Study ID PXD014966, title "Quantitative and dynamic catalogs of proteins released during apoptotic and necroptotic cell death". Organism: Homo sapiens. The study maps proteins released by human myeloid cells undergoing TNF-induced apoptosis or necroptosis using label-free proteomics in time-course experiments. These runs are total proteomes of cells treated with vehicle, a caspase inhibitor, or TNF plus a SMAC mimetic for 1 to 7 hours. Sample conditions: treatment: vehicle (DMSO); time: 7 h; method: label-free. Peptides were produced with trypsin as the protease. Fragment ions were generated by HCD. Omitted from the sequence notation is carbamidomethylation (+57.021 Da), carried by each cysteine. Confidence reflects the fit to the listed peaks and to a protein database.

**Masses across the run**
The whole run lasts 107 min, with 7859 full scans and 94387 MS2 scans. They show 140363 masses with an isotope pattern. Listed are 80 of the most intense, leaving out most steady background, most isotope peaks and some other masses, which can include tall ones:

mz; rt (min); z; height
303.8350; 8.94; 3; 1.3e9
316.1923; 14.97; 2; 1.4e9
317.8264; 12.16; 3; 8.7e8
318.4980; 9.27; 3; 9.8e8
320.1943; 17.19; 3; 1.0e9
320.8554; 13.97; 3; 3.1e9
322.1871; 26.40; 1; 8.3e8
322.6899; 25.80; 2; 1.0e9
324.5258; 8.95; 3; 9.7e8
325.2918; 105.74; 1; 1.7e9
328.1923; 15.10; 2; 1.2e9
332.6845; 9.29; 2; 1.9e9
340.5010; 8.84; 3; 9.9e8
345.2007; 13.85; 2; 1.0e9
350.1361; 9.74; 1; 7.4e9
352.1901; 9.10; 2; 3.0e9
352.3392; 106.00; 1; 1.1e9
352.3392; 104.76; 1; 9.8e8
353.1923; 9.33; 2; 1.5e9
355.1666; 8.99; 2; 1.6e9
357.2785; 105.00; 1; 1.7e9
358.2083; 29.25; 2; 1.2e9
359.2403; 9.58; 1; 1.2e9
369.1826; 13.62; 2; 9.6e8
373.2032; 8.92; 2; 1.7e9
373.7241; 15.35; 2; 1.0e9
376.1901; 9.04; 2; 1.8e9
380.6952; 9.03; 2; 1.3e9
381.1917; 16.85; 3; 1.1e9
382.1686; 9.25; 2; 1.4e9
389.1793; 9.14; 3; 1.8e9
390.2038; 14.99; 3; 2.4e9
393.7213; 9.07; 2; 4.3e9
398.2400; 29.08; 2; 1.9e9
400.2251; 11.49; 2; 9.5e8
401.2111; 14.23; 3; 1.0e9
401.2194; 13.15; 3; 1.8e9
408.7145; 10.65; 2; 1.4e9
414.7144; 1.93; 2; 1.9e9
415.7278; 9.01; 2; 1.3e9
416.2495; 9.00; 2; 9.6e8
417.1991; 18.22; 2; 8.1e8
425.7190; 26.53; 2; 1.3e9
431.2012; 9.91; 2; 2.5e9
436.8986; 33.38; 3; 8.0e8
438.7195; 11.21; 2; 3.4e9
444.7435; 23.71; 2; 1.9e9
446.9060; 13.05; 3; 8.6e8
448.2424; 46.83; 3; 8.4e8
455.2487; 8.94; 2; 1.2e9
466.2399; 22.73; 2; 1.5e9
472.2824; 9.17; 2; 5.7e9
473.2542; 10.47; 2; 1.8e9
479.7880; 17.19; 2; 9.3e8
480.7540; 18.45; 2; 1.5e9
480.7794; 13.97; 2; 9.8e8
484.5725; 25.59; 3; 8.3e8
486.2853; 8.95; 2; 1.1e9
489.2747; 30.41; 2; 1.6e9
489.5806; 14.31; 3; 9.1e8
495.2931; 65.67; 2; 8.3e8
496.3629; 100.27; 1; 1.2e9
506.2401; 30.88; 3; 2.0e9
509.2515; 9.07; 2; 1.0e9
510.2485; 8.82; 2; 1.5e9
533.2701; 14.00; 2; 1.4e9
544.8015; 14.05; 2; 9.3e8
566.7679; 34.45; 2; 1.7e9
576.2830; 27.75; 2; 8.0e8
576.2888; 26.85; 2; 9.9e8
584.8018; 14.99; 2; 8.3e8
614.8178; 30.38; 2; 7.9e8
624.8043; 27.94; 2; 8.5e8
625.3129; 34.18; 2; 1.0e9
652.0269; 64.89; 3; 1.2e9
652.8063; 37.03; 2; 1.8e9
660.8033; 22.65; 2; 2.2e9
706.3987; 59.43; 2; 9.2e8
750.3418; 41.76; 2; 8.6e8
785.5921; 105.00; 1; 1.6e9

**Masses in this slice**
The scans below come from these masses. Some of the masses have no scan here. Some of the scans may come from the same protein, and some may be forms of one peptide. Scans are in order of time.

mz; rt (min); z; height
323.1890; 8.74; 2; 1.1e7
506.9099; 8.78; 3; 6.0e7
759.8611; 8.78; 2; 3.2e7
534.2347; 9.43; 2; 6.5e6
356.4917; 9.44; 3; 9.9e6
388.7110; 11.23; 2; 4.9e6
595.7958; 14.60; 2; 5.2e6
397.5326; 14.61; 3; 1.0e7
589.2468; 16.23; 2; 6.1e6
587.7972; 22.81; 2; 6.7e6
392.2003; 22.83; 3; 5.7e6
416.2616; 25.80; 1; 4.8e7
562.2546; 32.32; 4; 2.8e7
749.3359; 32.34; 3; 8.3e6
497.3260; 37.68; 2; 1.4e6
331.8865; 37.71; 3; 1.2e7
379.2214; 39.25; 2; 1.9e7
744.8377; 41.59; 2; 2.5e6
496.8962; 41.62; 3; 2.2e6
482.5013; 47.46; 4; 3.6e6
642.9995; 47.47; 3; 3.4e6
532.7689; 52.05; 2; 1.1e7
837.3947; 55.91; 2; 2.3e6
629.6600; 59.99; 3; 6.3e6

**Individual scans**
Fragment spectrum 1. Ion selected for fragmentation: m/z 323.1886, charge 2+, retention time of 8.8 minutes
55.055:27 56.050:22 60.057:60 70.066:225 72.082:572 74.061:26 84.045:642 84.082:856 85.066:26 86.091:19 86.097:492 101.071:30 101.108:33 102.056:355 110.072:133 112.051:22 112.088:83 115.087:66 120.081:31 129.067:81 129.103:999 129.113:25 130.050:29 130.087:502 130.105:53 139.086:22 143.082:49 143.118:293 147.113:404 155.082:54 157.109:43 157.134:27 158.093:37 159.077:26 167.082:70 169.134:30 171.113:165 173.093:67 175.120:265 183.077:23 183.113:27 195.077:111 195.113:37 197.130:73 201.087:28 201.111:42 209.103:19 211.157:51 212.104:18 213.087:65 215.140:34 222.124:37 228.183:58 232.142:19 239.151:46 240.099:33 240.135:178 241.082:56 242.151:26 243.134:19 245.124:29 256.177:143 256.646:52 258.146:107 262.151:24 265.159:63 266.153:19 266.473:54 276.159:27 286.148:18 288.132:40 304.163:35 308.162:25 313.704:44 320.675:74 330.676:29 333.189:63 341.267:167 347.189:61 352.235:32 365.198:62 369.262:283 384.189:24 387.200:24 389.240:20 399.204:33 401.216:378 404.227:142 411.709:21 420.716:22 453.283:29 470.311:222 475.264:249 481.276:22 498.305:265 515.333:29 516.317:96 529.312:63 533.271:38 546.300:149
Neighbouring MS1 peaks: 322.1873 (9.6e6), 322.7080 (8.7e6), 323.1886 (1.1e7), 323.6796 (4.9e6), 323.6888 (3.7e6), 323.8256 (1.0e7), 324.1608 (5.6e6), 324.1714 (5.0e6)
Rank 1: VAAAASR [99%]
Protein: Atlastin-3 (ATL3, Q6DD88)
Peak labels:
72.082 V immonium
143.118 a2
175.120 y1
475.264 y5
171.113 b2
546.300 y6
404.227 y4
112.088 R-NH3 immonium
333.189 y3
157.109 y1-H2O
158.093 y1-NH3
245.124 y2-NH3
242.151 b3
129.113 R immonium
262.151 y2
387.200 y4-NH3

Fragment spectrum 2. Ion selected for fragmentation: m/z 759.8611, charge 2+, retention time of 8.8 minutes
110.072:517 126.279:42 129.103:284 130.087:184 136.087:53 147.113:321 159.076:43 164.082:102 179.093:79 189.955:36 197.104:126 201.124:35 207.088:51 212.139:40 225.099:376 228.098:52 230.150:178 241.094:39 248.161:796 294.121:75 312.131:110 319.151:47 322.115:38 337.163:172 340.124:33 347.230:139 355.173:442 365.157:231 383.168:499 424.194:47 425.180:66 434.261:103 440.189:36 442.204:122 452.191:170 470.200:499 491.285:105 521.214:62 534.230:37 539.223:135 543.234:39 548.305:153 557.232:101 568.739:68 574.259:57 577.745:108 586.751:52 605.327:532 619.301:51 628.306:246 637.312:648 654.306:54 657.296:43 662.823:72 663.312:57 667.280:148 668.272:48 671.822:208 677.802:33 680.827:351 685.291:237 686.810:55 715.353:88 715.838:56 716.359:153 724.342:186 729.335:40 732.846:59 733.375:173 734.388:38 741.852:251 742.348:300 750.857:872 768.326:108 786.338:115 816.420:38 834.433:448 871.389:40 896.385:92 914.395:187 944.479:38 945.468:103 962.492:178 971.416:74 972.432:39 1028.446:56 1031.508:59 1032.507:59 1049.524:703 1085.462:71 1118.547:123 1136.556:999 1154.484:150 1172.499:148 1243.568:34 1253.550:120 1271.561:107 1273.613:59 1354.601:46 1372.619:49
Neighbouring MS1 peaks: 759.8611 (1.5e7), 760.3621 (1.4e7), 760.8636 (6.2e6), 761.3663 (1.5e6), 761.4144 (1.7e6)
Rank 1: ASSHSSQTQGGGSVTK [99%]
Protein: Prelamin-A/C (LMNA, P02545)
Peak labels:
1136.556 y12
750.857 precursor-H2O++
248.161 y2
1049.524 y11
637.312 y13++
605.327 y7
110.072 H immonium
383.168 b4
470.200 b5
834.433 y9
355.173 a4
225.099 SH internal
680.827 y14++
147.113 y1
129.103 y1-H2O
628.306 y13-H2O++
685.291 b7
365.157 b4-H2O
671.822 y14-H2O++
914.395 b9
724.342 y15++
130.087 y1-NH3
230.150 y2-H2O
962.492 y10
452.191 b5-H2O
548.305 y6
716.359 y8-NH3
1154.484 b13-H2O
667.280 b7-H2O
1172.499 b13
347.230 y3
539.223 b6-H2O
197.104 SH-CO internal
1118.547 y12-H2O
442.204 a5
1253.550 b14-H2O
786.338 b8
312.131 SSH internal
577.745 b13-H2O++
768.326 b8-H2O
1271.561 b14
491.285 y5
434.261 y4
945.468 y10-NH3
557.232 b6
896.385 b9-H2O
294.121 SSH-H2O internal
971.416 b10
1085.462 b12
1032.507 y11-H2O isotope
1031.508 y11-H2O
1273.613 y13
1028.446 b11
686.810 b15++
228.098 b3-H2O
586.751 b13++
207.088 SH-H2O internal
1372.619 b15
1354.601 b15-H2O
657.296 a7
159.076 b2
543.234 b12++
816.420 y9-H2O
944.479 y10-H2O
534.230 b12-H2O++
440.189 HSSQ internal
201.124 VT internal
1243.568 a14
677.802 b15-H2O++

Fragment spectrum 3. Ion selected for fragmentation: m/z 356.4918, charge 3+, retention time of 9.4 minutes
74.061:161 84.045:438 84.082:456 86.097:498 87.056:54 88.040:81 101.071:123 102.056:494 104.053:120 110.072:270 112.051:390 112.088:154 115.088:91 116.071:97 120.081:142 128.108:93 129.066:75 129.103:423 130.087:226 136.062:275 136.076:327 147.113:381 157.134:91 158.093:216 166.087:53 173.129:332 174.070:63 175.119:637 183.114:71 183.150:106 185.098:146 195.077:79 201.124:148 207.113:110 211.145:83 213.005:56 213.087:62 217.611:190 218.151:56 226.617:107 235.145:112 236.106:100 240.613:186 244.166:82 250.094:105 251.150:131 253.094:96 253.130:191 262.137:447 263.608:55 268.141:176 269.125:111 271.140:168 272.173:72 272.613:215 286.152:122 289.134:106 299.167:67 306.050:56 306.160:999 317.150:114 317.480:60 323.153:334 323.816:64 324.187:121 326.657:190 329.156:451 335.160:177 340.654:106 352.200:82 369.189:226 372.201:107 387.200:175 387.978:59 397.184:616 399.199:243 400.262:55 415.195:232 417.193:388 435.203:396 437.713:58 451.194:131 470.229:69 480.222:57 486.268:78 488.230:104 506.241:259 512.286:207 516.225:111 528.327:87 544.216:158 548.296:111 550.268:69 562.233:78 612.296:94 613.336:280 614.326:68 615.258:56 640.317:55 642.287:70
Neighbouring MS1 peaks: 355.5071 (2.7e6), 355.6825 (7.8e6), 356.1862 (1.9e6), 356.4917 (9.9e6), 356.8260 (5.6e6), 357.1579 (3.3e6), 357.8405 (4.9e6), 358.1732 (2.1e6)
Rank 1: EREM[+15.9949]AEMR [99%]
Protein: Prelamin-A/C (LMNA, P02545)
Peak labels:
306.160 y2
175.119 y1
397.184 b3-H2O
102.056 a1
84.045 E-H2O immonium
435.203 y3
417.193 y3-H2O
506.241 y4
415.195 b3
158.093 y1-NH3
272.613 b4-H2O++
335.160 precursor-CH4SO+++
268.141 b2-H2O
387.200 a3
544.216 b4-H2O
112.088 R-NH3 immonium
286.152 b2
104.053 M immonium
269.125 b2-NH3
289.134 y2-NH3
488.230 y4-H2O
562.233 b4
615.258 b5-H2O

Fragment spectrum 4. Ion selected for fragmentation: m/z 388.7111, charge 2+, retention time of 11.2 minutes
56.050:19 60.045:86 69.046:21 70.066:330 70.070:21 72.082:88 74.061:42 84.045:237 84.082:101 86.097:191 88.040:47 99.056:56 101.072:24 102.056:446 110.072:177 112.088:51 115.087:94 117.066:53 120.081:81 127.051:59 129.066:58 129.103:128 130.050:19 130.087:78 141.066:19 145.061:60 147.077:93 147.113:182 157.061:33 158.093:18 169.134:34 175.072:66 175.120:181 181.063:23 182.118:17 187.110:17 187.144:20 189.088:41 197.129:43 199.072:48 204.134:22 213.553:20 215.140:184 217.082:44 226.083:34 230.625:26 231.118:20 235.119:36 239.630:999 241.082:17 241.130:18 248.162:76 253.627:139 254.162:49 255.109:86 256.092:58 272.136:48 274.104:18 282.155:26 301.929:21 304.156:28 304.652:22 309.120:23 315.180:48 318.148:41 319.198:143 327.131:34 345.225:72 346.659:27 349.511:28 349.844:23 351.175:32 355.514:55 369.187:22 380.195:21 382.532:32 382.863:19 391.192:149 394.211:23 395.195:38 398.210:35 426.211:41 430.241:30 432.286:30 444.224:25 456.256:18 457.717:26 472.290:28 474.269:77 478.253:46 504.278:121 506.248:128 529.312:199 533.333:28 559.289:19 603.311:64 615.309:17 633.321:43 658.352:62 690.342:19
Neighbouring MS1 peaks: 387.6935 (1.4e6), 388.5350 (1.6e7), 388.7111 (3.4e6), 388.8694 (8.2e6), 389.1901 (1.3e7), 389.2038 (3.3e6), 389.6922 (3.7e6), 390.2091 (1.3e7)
Rank 1: ENTLATK [95%]
Protein: RAS protein activator like-3 (RASAL3, Q86YV0) (or a close relative)
Peak labels:
102.056 a1
84.045 E-H2O immonium
86.097 L/I immonium
147.113 y1
319.198 y3
129.103 y1-H2O
84.082 K-NH3 immonium
130.087 y1-NH3
248.162 y2
315.180 y6-H2O++
74.061 T immonium
327.131 b3-H2O
226.083 b2-H2O
432.286 y4
533.333 y5
380.195 precursor-NH3++

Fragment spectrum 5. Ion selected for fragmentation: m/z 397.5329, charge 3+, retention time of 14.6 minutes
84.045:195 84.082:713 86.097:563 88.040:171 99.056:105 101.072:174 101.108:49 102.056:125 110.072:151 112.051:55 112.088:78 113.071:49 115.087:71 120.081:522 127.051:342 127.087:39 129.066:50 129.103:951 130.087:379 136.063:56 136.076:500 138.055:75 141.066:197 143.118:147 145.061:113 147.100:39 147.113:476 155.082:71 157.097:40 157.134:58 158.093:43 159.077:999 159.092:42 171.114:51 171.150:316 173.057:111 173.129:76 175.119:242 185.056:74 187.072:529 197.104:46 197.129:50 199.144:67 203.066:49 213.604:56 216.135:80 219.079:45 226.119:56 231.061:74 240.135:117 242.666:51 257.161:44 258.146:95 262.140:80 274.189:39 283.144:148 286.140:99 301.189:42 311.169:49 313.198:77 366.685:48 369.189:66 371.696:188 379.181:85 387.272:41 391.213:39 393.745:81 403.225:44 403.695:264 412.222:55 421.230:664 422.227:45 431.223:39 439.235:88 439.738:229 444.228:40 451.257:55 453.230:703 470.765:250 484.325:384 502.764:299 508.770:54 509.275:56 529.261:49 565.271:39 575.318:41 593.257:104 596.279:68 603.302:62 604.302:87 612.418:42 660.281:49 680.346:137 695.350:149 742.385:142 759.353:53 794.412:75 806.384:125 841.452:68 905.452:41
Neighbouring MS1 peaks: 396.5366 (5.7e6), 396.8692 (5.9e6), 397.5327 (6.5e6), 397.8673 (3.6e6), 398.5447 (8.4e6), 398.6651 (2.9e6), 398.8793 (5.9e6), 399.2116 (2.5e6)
Rank 1: DAVVGRPSM[+15.9949]DK [99%]
Protein: Atlastin-3 (ATL3, Q6DD88)
Peak labels:
159.077 a2
129.103 y1-H2O
84.082 K-NH3 immonium
453.230 y8++
421.230 y8-CH4SO++
187.072 b2
147.113 y1
130.087 y1-NH3
502.764 y9++
403.695 y7++
470.765 y9-CH4SO++
371.696 y7-CH4SO++
88.040 a1
742.385 y7-CH4SO
806.384 y7
593.257 y5
286.140 b3
258.146 a3
262.140 y2
112.088 R-NH3 immonium
313.198 VGR internal
841.452 y8-CH4SO
101.108 K immonium
529.261 y5-CH4SO
905.452 y8
444.228 y8-H2O++

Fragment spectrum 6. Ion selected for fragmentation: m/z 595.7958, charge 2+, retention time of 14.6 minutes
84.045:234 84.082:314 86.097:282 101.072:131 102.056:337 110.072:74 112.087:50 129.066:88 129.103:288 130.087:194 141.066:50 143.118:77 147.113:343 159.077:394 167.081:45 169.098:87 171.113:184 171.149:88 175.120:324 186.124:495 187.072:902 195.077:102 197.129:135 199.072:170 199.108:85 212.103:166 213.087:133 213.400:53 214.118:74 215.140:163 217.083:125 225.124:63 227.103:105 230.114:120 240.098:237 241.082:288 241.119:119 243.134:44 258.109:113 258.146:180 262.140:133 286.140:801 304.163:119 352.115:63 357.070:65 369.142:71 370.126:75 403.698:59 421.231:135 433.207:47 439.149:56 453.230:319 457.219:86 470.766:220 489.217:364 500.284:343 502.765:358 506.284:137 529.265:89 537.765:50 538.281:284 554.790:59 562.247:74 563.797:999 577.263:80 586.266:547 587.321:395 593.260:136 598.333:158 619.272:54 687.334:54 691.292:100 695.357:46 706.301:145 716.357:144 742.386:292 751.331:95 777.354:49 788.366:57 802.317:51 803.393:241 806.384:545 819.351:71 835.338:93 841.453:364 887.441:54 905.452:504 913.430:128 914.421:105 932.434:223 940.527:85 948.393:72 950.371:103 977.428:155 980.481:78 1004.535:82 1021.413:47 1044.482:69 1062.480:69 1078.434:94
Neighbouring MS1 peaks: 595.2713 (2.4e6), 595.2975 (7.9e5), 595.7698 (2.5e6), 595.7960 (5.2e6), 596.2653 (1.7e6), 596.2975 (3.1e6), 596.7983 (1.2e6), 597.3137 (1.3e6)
Same neutral mass as scan 5, at another charge and at about the same time. Recurring here: that scan's y1, y2, y5, y7, y7++, y8, y8++ and y9++.
Rank 1: DAVVGRPSM[+15.9949]DK [99%]
Protein: Atlastin-3 (ATL3, Q6DD88)
Peak labels:
563.797 precursor-CH4SO++
187.072 b2
286.140 b3
806.384 y7
905.452 y8
159.077 a2
841.453 y8-CH4SO
502.765 y9++
147.113 y1
453.230 y8++
84.082 K-NH3 immonium
742.386 y7-CH4SO
129.103 y1-H2O
538.281 y10++
470.766 y9-CH4SO++
130.087 y1-NH3
258.146 a3
598.333 b6
506.284 y10-CH4SO++
593.260 y5
421.231 y8-CH4SO++
262.140 y2
529.265 y5-CH4SO
940.527 y9-CH4SO
980.481 b10-CH4SO
1044.482 b10
403.698 y7++
887.441 y8-H2O
112.087 R-NH3 immonium
Apparently also in the isolation window: LGADESEEEGR (2+, m/z 596.26): b2 171.113, y1 175.120, y5 619.272, y6 706.301, y8 950.371, y9 1021.413, y10 1078.434

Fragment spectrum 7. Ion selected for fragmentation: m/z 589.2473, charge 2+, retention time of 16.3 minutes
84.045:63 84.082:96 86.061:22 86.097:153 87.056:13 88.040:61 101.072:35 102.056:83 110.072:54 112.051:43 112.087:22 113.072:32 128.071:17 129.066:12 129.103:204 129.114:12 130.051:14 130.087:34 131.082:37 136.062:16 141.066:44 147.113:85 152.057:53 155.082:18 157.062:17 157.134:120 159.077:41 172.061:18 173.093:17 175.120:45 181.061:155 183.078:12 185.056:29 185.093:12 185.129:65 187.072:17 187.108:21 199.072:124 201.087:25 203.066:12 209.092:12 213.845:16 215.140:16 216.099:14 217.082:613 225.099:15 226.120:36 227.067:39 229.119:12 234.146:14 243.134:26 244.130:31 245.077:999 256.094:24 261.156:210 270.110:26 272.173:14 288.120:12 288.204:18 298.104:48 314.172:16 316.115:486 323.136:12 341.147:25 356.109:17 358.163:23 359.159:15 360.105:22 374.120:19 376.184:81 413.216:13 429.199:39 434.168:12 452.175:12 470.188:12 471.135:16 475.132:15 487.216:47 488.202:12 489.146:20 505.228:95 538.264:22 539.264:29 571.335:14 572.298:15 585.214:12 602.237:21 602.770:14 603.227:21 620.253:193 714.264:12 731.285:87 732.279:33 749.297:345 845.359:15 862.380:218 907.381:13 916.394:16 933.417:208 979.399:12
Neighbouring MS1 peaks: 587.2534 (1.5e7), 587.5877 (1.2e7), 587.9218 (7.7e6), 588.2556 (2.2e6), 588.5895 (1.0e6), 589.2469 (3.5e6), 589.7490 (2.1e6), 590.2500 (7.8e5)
Rank 1: DEALEDEDNK [99%]
Protein: Eukaryotic translation initiation factor 2 subunit 2 (EIF2S2, P20042)
Peak labels:
245.077 b2
217.082 a2
316.115 b3
749.297 y6
862.380 y7
261.156 y2
933.417 y8
129.103 y1-H2O
620.253 y5
86.097 L/I immonium
157.134 AL-CO internal
84.082 K-NH3 immonium
505.228 y4
731.285 y6-H2O
147.113 y1
102.056 E immonium
376.184 y3
185.129 AL internal
84.045 E-H2O immonium
88.040 a1
298.104 b3-H2O
487.216 y4-H2O
227.067 b2-H2O
429.199 b4
130.087 y1-NH3
244.130 y2-NH3
243.134 LE internal
201.087 EA internal
358.163 LED internal
360.105 DED internal
603.227 y5-NH3
489.146 EDED internal
374.120 EDE internal
356.109 EDE-H2O internal
173.093 EA-CO internal
314.172 EAL internal
916.394 y8-NH3
215.140 LE-CO internal
845.359 y7-NH3
359.159 y3-NH3
87.056 N immonium
183.078 EA-H2O internal
288.120 a3
488.202 y4-NH3

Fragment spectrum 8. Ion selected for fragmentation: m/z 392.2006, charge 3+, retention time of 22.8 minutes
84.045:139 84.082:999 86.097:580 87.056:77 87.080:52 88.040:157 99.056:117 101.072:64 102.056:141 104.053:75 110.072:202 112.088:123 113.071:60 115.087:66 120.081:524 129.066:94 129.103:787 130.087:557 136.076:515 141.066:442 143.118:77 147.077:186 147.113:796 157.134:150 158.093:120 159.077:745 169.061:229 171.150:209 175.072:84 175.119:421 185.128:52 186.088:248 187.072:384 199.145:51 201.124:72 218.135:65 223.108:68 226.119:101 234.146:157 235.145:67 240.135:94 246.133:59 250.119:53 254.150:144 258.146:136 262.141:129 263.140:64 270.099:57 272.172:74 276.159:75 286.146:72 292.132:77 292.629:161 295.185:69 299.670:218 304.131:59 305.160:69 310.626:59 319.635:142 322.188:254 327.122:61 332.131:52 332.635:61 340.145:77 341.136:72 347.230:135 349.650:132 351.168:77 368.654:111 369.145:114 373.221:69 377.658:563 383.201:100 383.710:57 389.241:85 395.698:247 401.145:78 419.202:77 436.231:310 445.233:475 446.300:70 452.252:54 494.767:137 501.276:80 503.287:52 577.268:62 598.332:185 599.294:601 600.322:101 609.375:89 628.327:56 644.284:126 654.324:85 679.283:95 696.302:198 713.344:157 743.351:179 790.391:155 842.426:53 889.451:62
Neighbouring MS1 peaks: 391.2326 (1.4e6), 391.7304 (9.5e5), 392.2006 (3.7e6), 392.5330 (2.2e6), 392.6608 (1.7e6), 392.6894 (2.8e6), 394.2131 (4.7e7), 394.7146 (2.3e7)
Against scan 5, the neutral mass is about 16.00 Da lighter. Shared peaks include that scan's b2, y1 and y2. Moved by the same mass, divided by the ion's charge: scan 5's y5 to 577.268, y7 to 790.391, y7++ to 395.698, y8 to 889.451, y8++ to 445.233.
Rank 1: DAVVGRPSMDK [99%]
Protein: Atlastin-3 (ATL3, Q6DD88)
Peak labels:
84.082 K-NH3 immonium
147.113 y1
129.103 y1-H2O
159.077 a2
130.087 y1-NH3
445.233 y8++
187.072 b2
436.231 y8-H2O++
395.698 y7++
169.061 b2-H2O
299.670 b6++
598.332 b6
88.040 a1
790.391 y7
494.767 y9++
258.146 a3
262.141 y2
112.088 R-NH3 immonium
383.201 b8-NH3++
104.053 M immonium
577.268 y5
889.451 y8

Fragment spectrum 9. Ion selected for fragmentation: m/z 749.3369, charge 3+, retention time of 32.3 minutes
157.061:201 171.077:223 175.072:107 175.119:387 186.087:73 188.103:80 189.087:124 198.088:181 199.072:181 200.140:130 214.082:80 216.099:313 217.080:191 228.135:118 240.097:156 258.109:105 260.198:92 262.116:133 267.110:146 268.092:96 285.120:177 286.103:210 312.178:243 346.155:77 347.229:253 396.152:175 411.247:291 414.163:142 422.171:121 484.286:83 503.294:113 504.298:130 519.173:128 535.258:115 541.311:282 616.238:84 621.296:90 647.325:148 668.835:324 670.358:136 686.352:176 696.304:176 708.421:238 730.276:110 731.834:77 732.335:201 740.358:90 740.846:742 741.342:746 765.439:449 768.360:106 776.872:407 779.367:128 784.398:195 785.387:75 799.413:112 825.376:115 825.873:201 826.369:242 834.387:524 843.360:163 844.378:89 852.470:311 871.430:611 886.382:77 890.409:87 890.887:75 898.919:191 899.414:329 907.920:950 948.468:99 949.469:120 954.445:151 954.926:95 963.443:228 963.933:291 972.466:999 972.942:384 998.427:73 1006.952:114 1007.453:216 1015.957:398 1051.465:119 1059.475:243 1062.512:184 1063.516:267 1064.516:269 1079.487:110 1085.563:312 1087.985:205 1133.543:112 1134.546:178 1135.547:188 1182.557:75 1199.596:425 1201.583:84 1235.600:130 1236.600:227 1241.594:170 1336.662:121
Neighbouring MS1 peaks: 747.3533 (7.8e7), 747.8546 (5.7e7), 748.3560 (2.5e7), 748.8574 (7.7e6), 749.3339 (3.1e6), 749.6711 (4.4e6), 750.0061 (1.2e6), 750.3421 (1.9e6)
Rank 1: AGSSEFDSEHNLTSNEGHSLK [99%]
Protein: RAS protein activator like-3 (RASAL3, Q86YV0)
Peak labels:
907.920 y16++
871.430 y8
834.387 y15++
1199.596 y11
776.872 y14++
1015.957 y18++
899.414 y16-NH3++
668.835 y12++
216.099 b3
1085.563 y10
963.933 y17-NH3++
541.311 y5
347.229 y3
1059.475 y19++
826.369 y15-NH3++ isotope
963.443 y17-H2O++
171.077 TS-H2O internal
1007.453 y18-NH3++
1087.985 y20++
157.061 SS-H2O internal
825.873 y15-NH3++
784.398 y7
898.919 y16-H2O++
198.088 b3-H2O
285.120 b4-H2O
267.110 EH internal
414.163 b5-H2O
670.358 y6
200.140 NL-CO internal
189.087 TS internal
1336.662 y12
228.135 NL internal
825.376 y15-H2O++
1006.952 y18-H2O++
175.072 SS internal
768.360 y14-NH3++
260.198 y2
484.286 y4
188.103 a3

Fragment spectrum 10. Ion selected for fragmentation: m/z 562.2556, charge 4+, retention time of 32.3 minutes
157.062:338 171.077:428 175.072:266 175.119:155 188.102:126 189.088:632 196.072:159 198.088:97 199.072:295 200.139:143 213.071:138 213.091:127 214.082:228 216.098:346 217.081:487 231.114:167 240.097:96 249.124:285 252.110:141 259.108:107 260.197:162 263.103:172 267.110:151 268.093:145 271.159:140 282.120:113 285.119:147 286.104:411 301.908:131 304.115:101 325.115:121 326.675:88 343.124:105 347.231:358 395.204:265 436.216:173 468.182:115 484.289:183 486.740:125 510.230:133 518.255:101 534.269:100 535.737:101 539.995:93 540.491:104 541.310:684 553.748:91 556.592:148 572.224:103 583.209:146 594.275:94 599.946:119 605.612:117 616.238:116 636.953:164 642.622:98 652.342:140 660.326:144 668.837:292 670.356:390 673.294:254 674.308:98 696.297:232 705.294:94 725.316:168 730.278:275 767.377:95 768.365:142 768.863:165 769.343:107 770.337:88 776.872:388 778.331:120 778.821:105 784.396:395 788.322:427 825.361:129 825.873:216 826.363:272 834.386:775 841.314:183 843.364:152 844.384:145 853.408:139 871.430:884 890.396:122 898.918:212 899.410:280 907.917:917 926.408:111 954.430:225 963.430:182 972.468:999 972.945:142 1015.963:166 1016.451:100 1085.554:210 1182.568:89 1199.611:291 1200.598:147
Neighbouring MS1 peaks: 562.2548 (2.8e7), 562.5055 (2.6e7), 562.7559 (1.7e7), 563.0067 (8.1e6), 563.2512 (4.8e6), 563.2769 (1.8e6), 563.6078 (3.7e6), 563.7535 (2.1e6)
Same neutral mass as scan 9, in a different charge state and at about the same time. The peaks in common include that scan's y8, y10, y11, y12++, y14++, y15++, y16++ and y18++.
Rank 1: AGSSEFDSEHNLTSNEGHSLK [99%]
Protein: RAS protein activator like-3 (RASAL3, Q86YV0)
Peak labels:
972.468 y9
907.917 y16++
871.430 y8
834.386 y15++
541.310 y5
189.088 TS internal
217.081 SE internal
171.077 TS-H2O internal
286.104 SSE-H2O internal
784.396 y7
670.356 y6
776.872 y14++
347.231 y3
216.098 b3
157.062 SS-H2O internal
199.072 SE-H2O internal
668.837 y12++
1199.611 y11
899.410 y16-NH3++
175.072 SS internal
825.873 y15-NH3++
898.918 y16-H2O++
1085.554 y10
484.289 y4
963.430 y17-H2O++
436.216 y8++
263.103 FD internal
1015.963 y18++
768.863 y14-NH3++ isotope
260.197 y2
267.110 EH internal
556.592 y15+++
285.119 b4-H2O
660.326 y12-NH3++
768.365 y14-NH3++
252.110 HN internal
271.159 y5++
652.342 y6-H2O
853.408 y8-H2O
188.102 a3
486.740 y9++
605.612 y16+++
468.182 SEHN internal
282.120 GHS internal
572.224 b11-H2O++
304.115 SSE internal
518.255 y14+++
534.269 y10-H2O++
198.088 b3-H2O
767.377 y7-NH3
1182.568 y11-NH3
326.675 y6-H2O++
Apparently also in the isolation window: DGYDYDGYR (2+, m/z 562.22): y1 175.119, y3 395.204, y4 510.230, y5 673.294, y6 788.322

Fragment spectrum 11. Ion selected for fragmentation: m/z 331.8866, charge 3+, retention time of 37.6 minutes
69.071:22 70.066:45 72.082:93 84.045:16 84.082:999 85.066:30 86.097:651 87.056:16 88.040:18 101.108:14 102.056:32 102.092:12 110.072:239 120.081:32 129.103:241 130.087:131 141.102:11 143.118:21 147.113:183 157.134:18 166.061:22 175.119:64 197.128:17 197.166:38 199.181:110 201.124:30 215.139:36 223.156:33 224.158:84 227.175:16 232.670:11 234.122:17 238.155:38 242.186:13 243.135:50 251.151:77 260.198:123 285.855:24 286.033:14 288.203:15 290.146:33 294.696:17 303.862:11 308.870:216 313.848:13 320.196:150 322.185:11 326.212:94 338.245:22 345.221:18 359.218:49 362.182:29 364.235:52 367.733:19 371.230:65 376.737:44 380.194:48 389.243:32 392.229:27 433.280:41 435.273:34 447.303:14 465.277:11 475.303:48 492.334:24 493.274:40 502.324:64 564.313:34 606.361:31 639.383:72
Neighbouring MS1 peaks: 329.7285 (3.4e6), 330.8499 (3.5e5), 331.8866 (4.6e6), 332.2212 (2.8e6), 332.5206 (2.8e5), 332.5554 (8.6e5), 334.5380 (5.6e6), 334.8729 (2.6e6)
Rank 1: KLIHLEIK [99%]
Protein: Dual specificity mitogen-activated protein kinase kinase 2 (MAP2K2, P36507) (or a close relative)
Peak labels:
84.082 K-NH3 immonium
86.097 L/I immonium
129.103 y1-H2O
110.072 H immonium
147.113 y1
320.196 y5++
130.087 y1-NH3
260.198 y2
199.181 LI-CO internal
326.212 precursor-NH3+++
251.151 IH internal
639.383 y5
371.230 y3-H2O
502.324 y4
364.235 LIH internal
243.135 LE internal
359.218 b6-NH3++
475.303 b4-NH3
380.194 HLE internal
376.737 y6++
433.280 y7++
238.155 b4-NH3++
215.139 LE-CO internal
223.156 IH-CO internal
389.243 y3
102.056 E immonium
362.182 HLE-H2O internal
492.334 b4
338.245 b3-NH3
367.733 b6++
294.696 b5-NH3++
227.175 LI internal
84.045 E-H2O immonium
101.108 a1
242.186 b2

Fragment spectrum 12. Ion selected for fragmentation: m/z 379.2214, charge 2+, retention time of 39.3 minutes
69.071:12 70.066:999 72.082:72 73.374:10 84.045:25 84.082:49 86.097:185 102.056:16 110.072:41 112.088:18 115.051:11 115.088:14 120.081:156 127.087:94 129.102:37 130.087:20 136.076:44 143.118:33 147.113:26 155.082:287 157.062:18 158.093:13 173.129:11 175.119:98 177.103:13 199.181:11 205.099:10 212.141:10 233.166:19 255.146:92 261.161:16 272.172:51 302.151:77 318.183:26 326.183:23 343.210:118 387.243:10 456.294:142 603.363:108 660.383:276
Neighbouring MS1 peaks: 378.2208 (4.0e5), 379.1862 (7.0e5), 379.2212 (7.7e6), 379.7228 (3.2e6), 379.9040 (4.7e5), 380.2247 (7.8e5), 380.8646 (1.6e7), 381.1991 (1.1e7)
Rank 1: PGFLAPR [99%]
Protein: RAS protein activator like-3 (RASAL3, Q86YV0)
Peak labels:
70.066 P immonium
155.082 b2
660.383 y6
86.097 L/I immonium
120.081 F immonium
456.294 y4
343.210 y3
603.363 y5
175.119 y1
127.087 a2
255.146 y2-NH3
302.151 b3
272.172 y2
318.183 GFL internal
326.183 y3-NH3
233.166 FL-CO internal
112.088 R-NH3 immonium
261.161 FL internal
177.103 GF-CO internal
158.093 y1-NH3
205.099 GF internal

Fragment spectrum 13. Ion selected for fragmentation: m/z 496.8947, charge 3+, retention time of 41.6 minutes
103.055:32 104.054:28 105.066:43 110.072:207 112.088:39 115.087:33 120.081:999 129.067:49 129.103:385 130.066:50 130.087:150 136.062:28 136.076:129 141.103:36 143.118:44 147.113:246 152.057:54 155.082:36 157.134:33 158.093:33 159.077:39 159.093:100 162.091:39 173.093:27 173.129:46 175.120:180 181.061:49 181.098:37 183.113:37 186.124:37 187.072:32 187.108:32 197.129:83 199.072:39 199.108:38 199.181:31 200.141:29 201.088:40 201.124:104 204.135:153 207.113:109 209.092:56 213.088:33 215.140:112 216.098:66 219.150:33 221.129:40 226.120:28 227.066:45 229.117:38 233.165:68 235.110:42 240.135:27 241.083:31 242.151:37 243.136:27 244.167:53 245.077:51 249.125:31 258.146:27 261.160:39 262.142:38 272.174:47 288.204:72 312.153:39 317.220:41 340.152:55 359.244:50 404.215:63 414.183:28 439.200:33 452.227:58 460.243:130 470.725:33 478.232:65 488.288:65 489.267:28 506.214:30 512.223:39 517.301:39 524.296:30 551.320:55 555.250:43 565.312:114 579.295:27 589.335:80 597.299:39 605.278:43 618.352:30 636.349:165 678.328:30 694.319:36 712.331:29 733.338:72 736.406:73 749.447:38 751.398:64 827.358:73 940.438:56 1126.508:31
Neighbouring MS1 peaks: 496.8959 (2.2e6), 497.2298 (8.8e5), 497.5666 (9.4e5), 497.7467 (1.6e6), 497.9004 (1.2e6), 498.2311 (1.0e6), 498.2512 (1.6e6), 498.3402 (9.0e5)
Rank 1: FSQWLDDHPSEK [99%]
Protein: Conserved oligomeric Golgi complex subunit 5 (COG5, Q9UP83)
Peak labels:
120.081 F immonium
129.103 y1-H2O
147.113 y1
110.072 H immonium
130.087 y1-NH3
460.243 y4
207.113 a2
159.093 W immonium
827.358 y7
940.438 y8
130.066 y2-NH3++
555.250 y9-NH3++
235.110 b2
597.299 y5
694.319 y6-H2O
470.725 y8++
1126.508 b9
712.331 y6
414.183 y7++
173.093 y3-H2O++
579.295 y5-H2O
258.146 y2-H2O

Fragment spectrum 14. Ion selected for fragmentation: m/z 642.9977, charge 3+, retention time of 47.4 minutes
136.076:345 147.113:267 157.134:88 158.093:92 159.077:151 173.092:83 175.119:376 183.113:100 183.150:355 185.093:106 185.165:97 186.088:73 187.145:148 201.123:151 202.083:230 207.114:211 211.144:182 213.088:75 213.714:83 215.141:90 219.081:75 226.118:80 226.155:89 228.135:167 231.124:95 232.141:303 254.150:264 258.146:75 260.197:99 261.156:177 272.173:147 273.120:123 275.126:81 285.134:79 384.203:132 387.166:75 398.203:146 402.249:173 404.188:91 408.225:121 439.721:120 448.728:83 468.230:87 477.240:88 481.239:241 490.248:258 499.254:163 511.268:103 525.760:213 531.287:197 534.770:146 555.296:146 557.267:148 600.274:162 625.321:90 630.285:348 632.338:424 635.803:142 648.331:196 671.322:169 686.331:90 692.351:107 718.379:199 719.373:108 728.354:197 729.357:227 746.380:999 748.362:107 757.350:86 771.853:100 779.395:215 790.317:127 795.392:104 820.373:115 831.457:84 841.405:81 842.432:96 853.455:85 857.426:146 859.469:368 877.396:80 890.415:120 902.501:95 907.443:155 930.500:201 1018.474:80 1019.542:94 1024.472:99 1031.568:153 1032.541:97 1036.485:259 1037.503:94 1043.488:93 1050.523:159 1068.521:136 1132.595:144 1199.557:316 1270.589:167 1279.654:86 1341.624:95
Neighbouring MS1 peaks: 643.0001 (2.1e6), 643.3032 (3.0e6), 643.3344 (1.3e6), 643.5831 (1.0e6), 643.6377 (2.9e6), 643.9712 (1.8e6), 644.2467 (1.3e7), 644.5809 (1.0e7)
Rank 1: PLYHHFTTAINTENIR [99%]
Protein: Guanine nucleotide-binding protein subunit alpha-13 (GNA13, Q14344)
Peak labels:
746.380 y6
632.338 y5
175.119 y1
859.469 y7
183.150 a2
136.076 Y immonium
490.248 b8-H2O++
729.357 y6-NH3
525.760 b9-H2O++
930.500 y8
531.287 y4
648.331 b5
211.144 b2
402.249 y3
499.254 b8++
1050.523 b9-H2O
1031.568 y9
398.203 b6++
534.770 b9++
1132.595 y10
1068.521 b9
439.721 b7-H2O++
795.392 b6
511.268 b4
842.432 y7-NH3
158.093 y1-NH3
1279.654 y11
448.728 b7++

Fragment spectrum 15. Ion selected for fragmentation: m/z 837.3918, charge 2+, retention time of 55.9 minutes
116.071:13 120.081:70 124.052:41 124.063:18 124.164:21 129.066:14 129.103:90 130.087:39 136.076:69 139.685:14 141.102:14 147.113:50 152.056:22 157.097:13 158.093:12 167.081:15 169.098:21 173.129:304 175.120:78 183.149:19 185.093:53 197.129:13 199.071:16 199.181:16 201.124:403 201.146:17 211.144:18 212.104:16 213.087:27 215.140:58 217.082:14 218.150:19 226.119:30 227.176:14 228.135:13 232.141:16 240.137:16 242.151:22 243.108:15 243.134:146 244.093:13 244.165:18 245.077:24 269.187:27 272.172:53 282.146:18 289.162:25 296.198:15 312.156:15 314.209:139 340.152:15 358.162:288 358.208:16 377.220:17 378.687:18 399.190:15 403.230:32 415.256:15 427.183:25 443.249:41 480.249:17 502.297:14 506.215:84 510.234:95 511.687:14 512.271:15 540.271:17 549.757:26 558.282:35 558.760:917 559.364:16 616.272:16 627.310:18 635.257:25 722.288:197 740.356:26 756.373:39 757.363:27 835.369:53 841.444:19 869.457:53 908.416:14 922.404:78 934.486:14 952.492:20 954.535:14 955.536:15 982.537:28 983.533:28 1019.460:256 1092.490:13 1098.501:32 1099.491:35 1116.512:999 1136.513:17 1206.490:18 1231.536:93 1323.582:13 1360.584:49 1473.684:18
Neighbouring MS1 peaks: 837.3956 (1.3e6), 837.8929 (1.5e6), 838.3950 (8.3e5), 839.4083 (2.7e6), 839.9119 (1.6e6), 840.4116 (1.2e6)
Rank 1: SILEDPPSISEGCGGR [99%]
Protein: Integrator complex subunit 13 (INTS13, Q9NVM9)
Peak labels:
1116.512 y11
558.760 y11++
201.124 b2
173.129 a2
358.162 LED internal
1019.460 y10
722.288 y7
243.134 LE internal
314.209 b3
510.234 y10++
1231.536 y12
506.215 y5
922.404 y9
175.120 y1
215.140 LE-CO internal
835.369 y8
185.093 PS internal
1360.584 y13
443.249 b4
1099.491 y11-NH3
558.282 b5
1098.501 y11-H2O
213.087 DP internal
549.757 y11-H2O++
289.162 y3
635.257 y6
245.077 ED internal
952.492 b9
282.146 PPS internal
540.271 b5-H2O
232.141 y2
616.272 y12++
199.071 SE-H2O internal
199.181 IL-CO internal
167.081 PS-H2O internal
296.198 b3-H2O
340.152 LED-H2O internal
415.256 a4
227.176 IL internal
934.486 b9-H2O
217.082 SE internal
157.097 PS-CO internal
158.093 y1-NH3

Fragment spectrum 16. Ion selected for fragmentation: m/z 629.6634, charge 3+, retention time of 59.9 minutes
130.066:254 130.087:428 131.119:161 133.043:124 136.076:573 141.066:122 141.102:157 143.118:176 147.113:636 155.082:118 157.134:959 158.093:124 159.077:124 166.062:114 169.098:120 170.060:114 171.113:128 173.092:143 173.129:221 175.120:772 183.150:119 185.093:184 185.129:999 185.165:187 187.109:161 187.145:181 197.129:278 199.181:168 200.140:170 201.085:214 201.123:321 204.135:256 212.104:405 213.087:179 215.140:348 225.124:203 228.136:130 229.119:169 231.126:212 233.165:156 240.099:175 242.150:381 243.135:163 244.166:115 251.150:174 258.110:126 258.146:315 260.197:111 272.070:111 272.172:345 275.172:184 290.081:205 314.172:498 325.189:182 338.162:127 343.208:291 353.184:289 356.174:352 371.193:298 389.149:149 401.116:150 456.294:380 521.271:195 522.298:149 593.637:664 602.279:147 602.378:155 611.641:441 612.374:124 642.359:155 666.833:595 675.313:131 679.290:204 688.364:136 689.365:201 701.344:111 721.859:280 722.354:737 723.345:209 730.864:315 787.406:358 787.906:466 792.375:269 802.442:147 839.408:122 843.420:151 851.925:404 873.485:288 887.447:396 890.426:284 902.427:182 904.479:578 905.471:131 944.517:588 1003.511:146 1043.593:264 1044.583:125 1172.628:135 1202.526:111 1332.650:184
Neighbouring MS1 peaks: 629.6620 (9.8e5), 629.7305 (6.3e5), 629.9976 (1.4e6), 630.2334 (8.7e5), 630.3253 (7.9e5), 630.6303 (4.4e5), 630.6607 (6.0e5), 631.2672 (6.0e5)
Rank 1: LAELQCEVAALREEQK [90%]
Protein: RAS protein activator like-3 (RASAL3, Q86YV0)
Peak labels:
185.129 b2
157.134 a2
722.354 y12-NH3++
147.113 y1
666.833 y11++
944.517 y8
314.172 b3
787.906 y13++ isotope
130.087 y1-NH3
851.925 y14++
887.447 y15++
242.150 VAA internal
787.406 y13++
730.864 y12++
258.146 y2-NH3
371.193 ELQ internal
353.184 ELQ-H2O internal
873.485 y7
721.859 y12-H2O++
1043.593 y9
689.365 y5
1332.650 y11
275.172 y2
843.420 y14-NH3++
389.149 CEV internal
522.298 y9++
802.442 y6
1172.628 y10
133.043 C(cam) immonium

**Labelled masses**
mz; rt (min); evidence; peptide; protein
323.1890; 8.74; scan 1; VAAAASR; ATL3
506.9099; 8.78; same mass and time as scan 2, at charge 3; ASSHSSQTQGGGSVTK; LMNA
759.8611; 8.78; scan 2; ASSHSSQTQGGGSVTK; LMNA
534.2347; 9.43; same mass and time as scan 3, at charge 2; EREM[+15.9949]AEMR; LMNA
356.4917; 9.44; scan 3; EREM[+15.9949]AEMR; LMNA
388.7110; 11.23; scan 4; ENTLATK; RASAL3 (or a close relative)
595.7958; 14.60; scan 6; DAVVGRPSM[+15.9949]DK; ATL3
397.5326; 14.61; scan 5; DAVVGRPSM[+15.9949]DK; ATL3
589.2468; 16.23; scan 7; DEALEDEDNK; EIF2S2
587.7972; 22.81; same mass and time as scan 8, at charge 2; DAVVGRPSMDK; ATL3
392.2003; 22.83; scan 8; DAVVGRPSMDK; ATL3
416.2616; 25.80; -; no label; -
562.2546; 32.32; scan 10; AGSSEFDSEHNLTSNEGHSLK; RASAL3
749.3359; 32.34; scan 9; AGSSEFDSEHNLTSNEGHSLK; RASAL3
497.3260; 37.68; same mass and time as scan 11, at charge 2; KLIHLEIK; MAP2K2 (or a close relative)
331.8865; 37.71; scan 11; KLIHLEIK; MAP2K2 (or a close relative)
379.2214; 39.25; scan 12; PGFLAPR; RASAL3
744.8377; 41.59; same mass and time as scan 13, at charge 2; FSQWLDDHPSEK; COG5
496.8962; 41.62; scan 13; FSQWLDDHPSEK; COG5
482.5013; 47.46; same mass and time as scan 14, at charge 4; PLYHHFTTAINTENIR; GNA13
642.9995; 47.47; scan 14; PLYHHFTTAINTENIR; GNA13
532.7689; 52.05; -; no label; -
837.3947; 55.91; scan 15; SILEDPPSISEGCGGR; INTS13
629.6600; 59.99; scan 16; LAELQCEVAALREEQK; RASAL3

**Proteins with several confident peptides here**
- Scans 1, 5, 6 and 8: 2 peptides of Atlastin-3 (ATL3, Q6DD88). These scans cover residues 7-13 and 528-538 of its 541 residues.
- Scans 2 and 3: 2 peptides of Prelamin-A/C (LMNA, P02545). These scans cover residues 342-349 and 402-417 of its 664 residues.
- Scans 4, 9, 10, 12 and 16: 4 peptides of RAS protein activator like-3 (RASAL3, Q86YV0). These scans cover residues 501-507, 767-773, 891-906 and 942-962 of its 1011 residues. 1 of the peptides could also come from a close relative.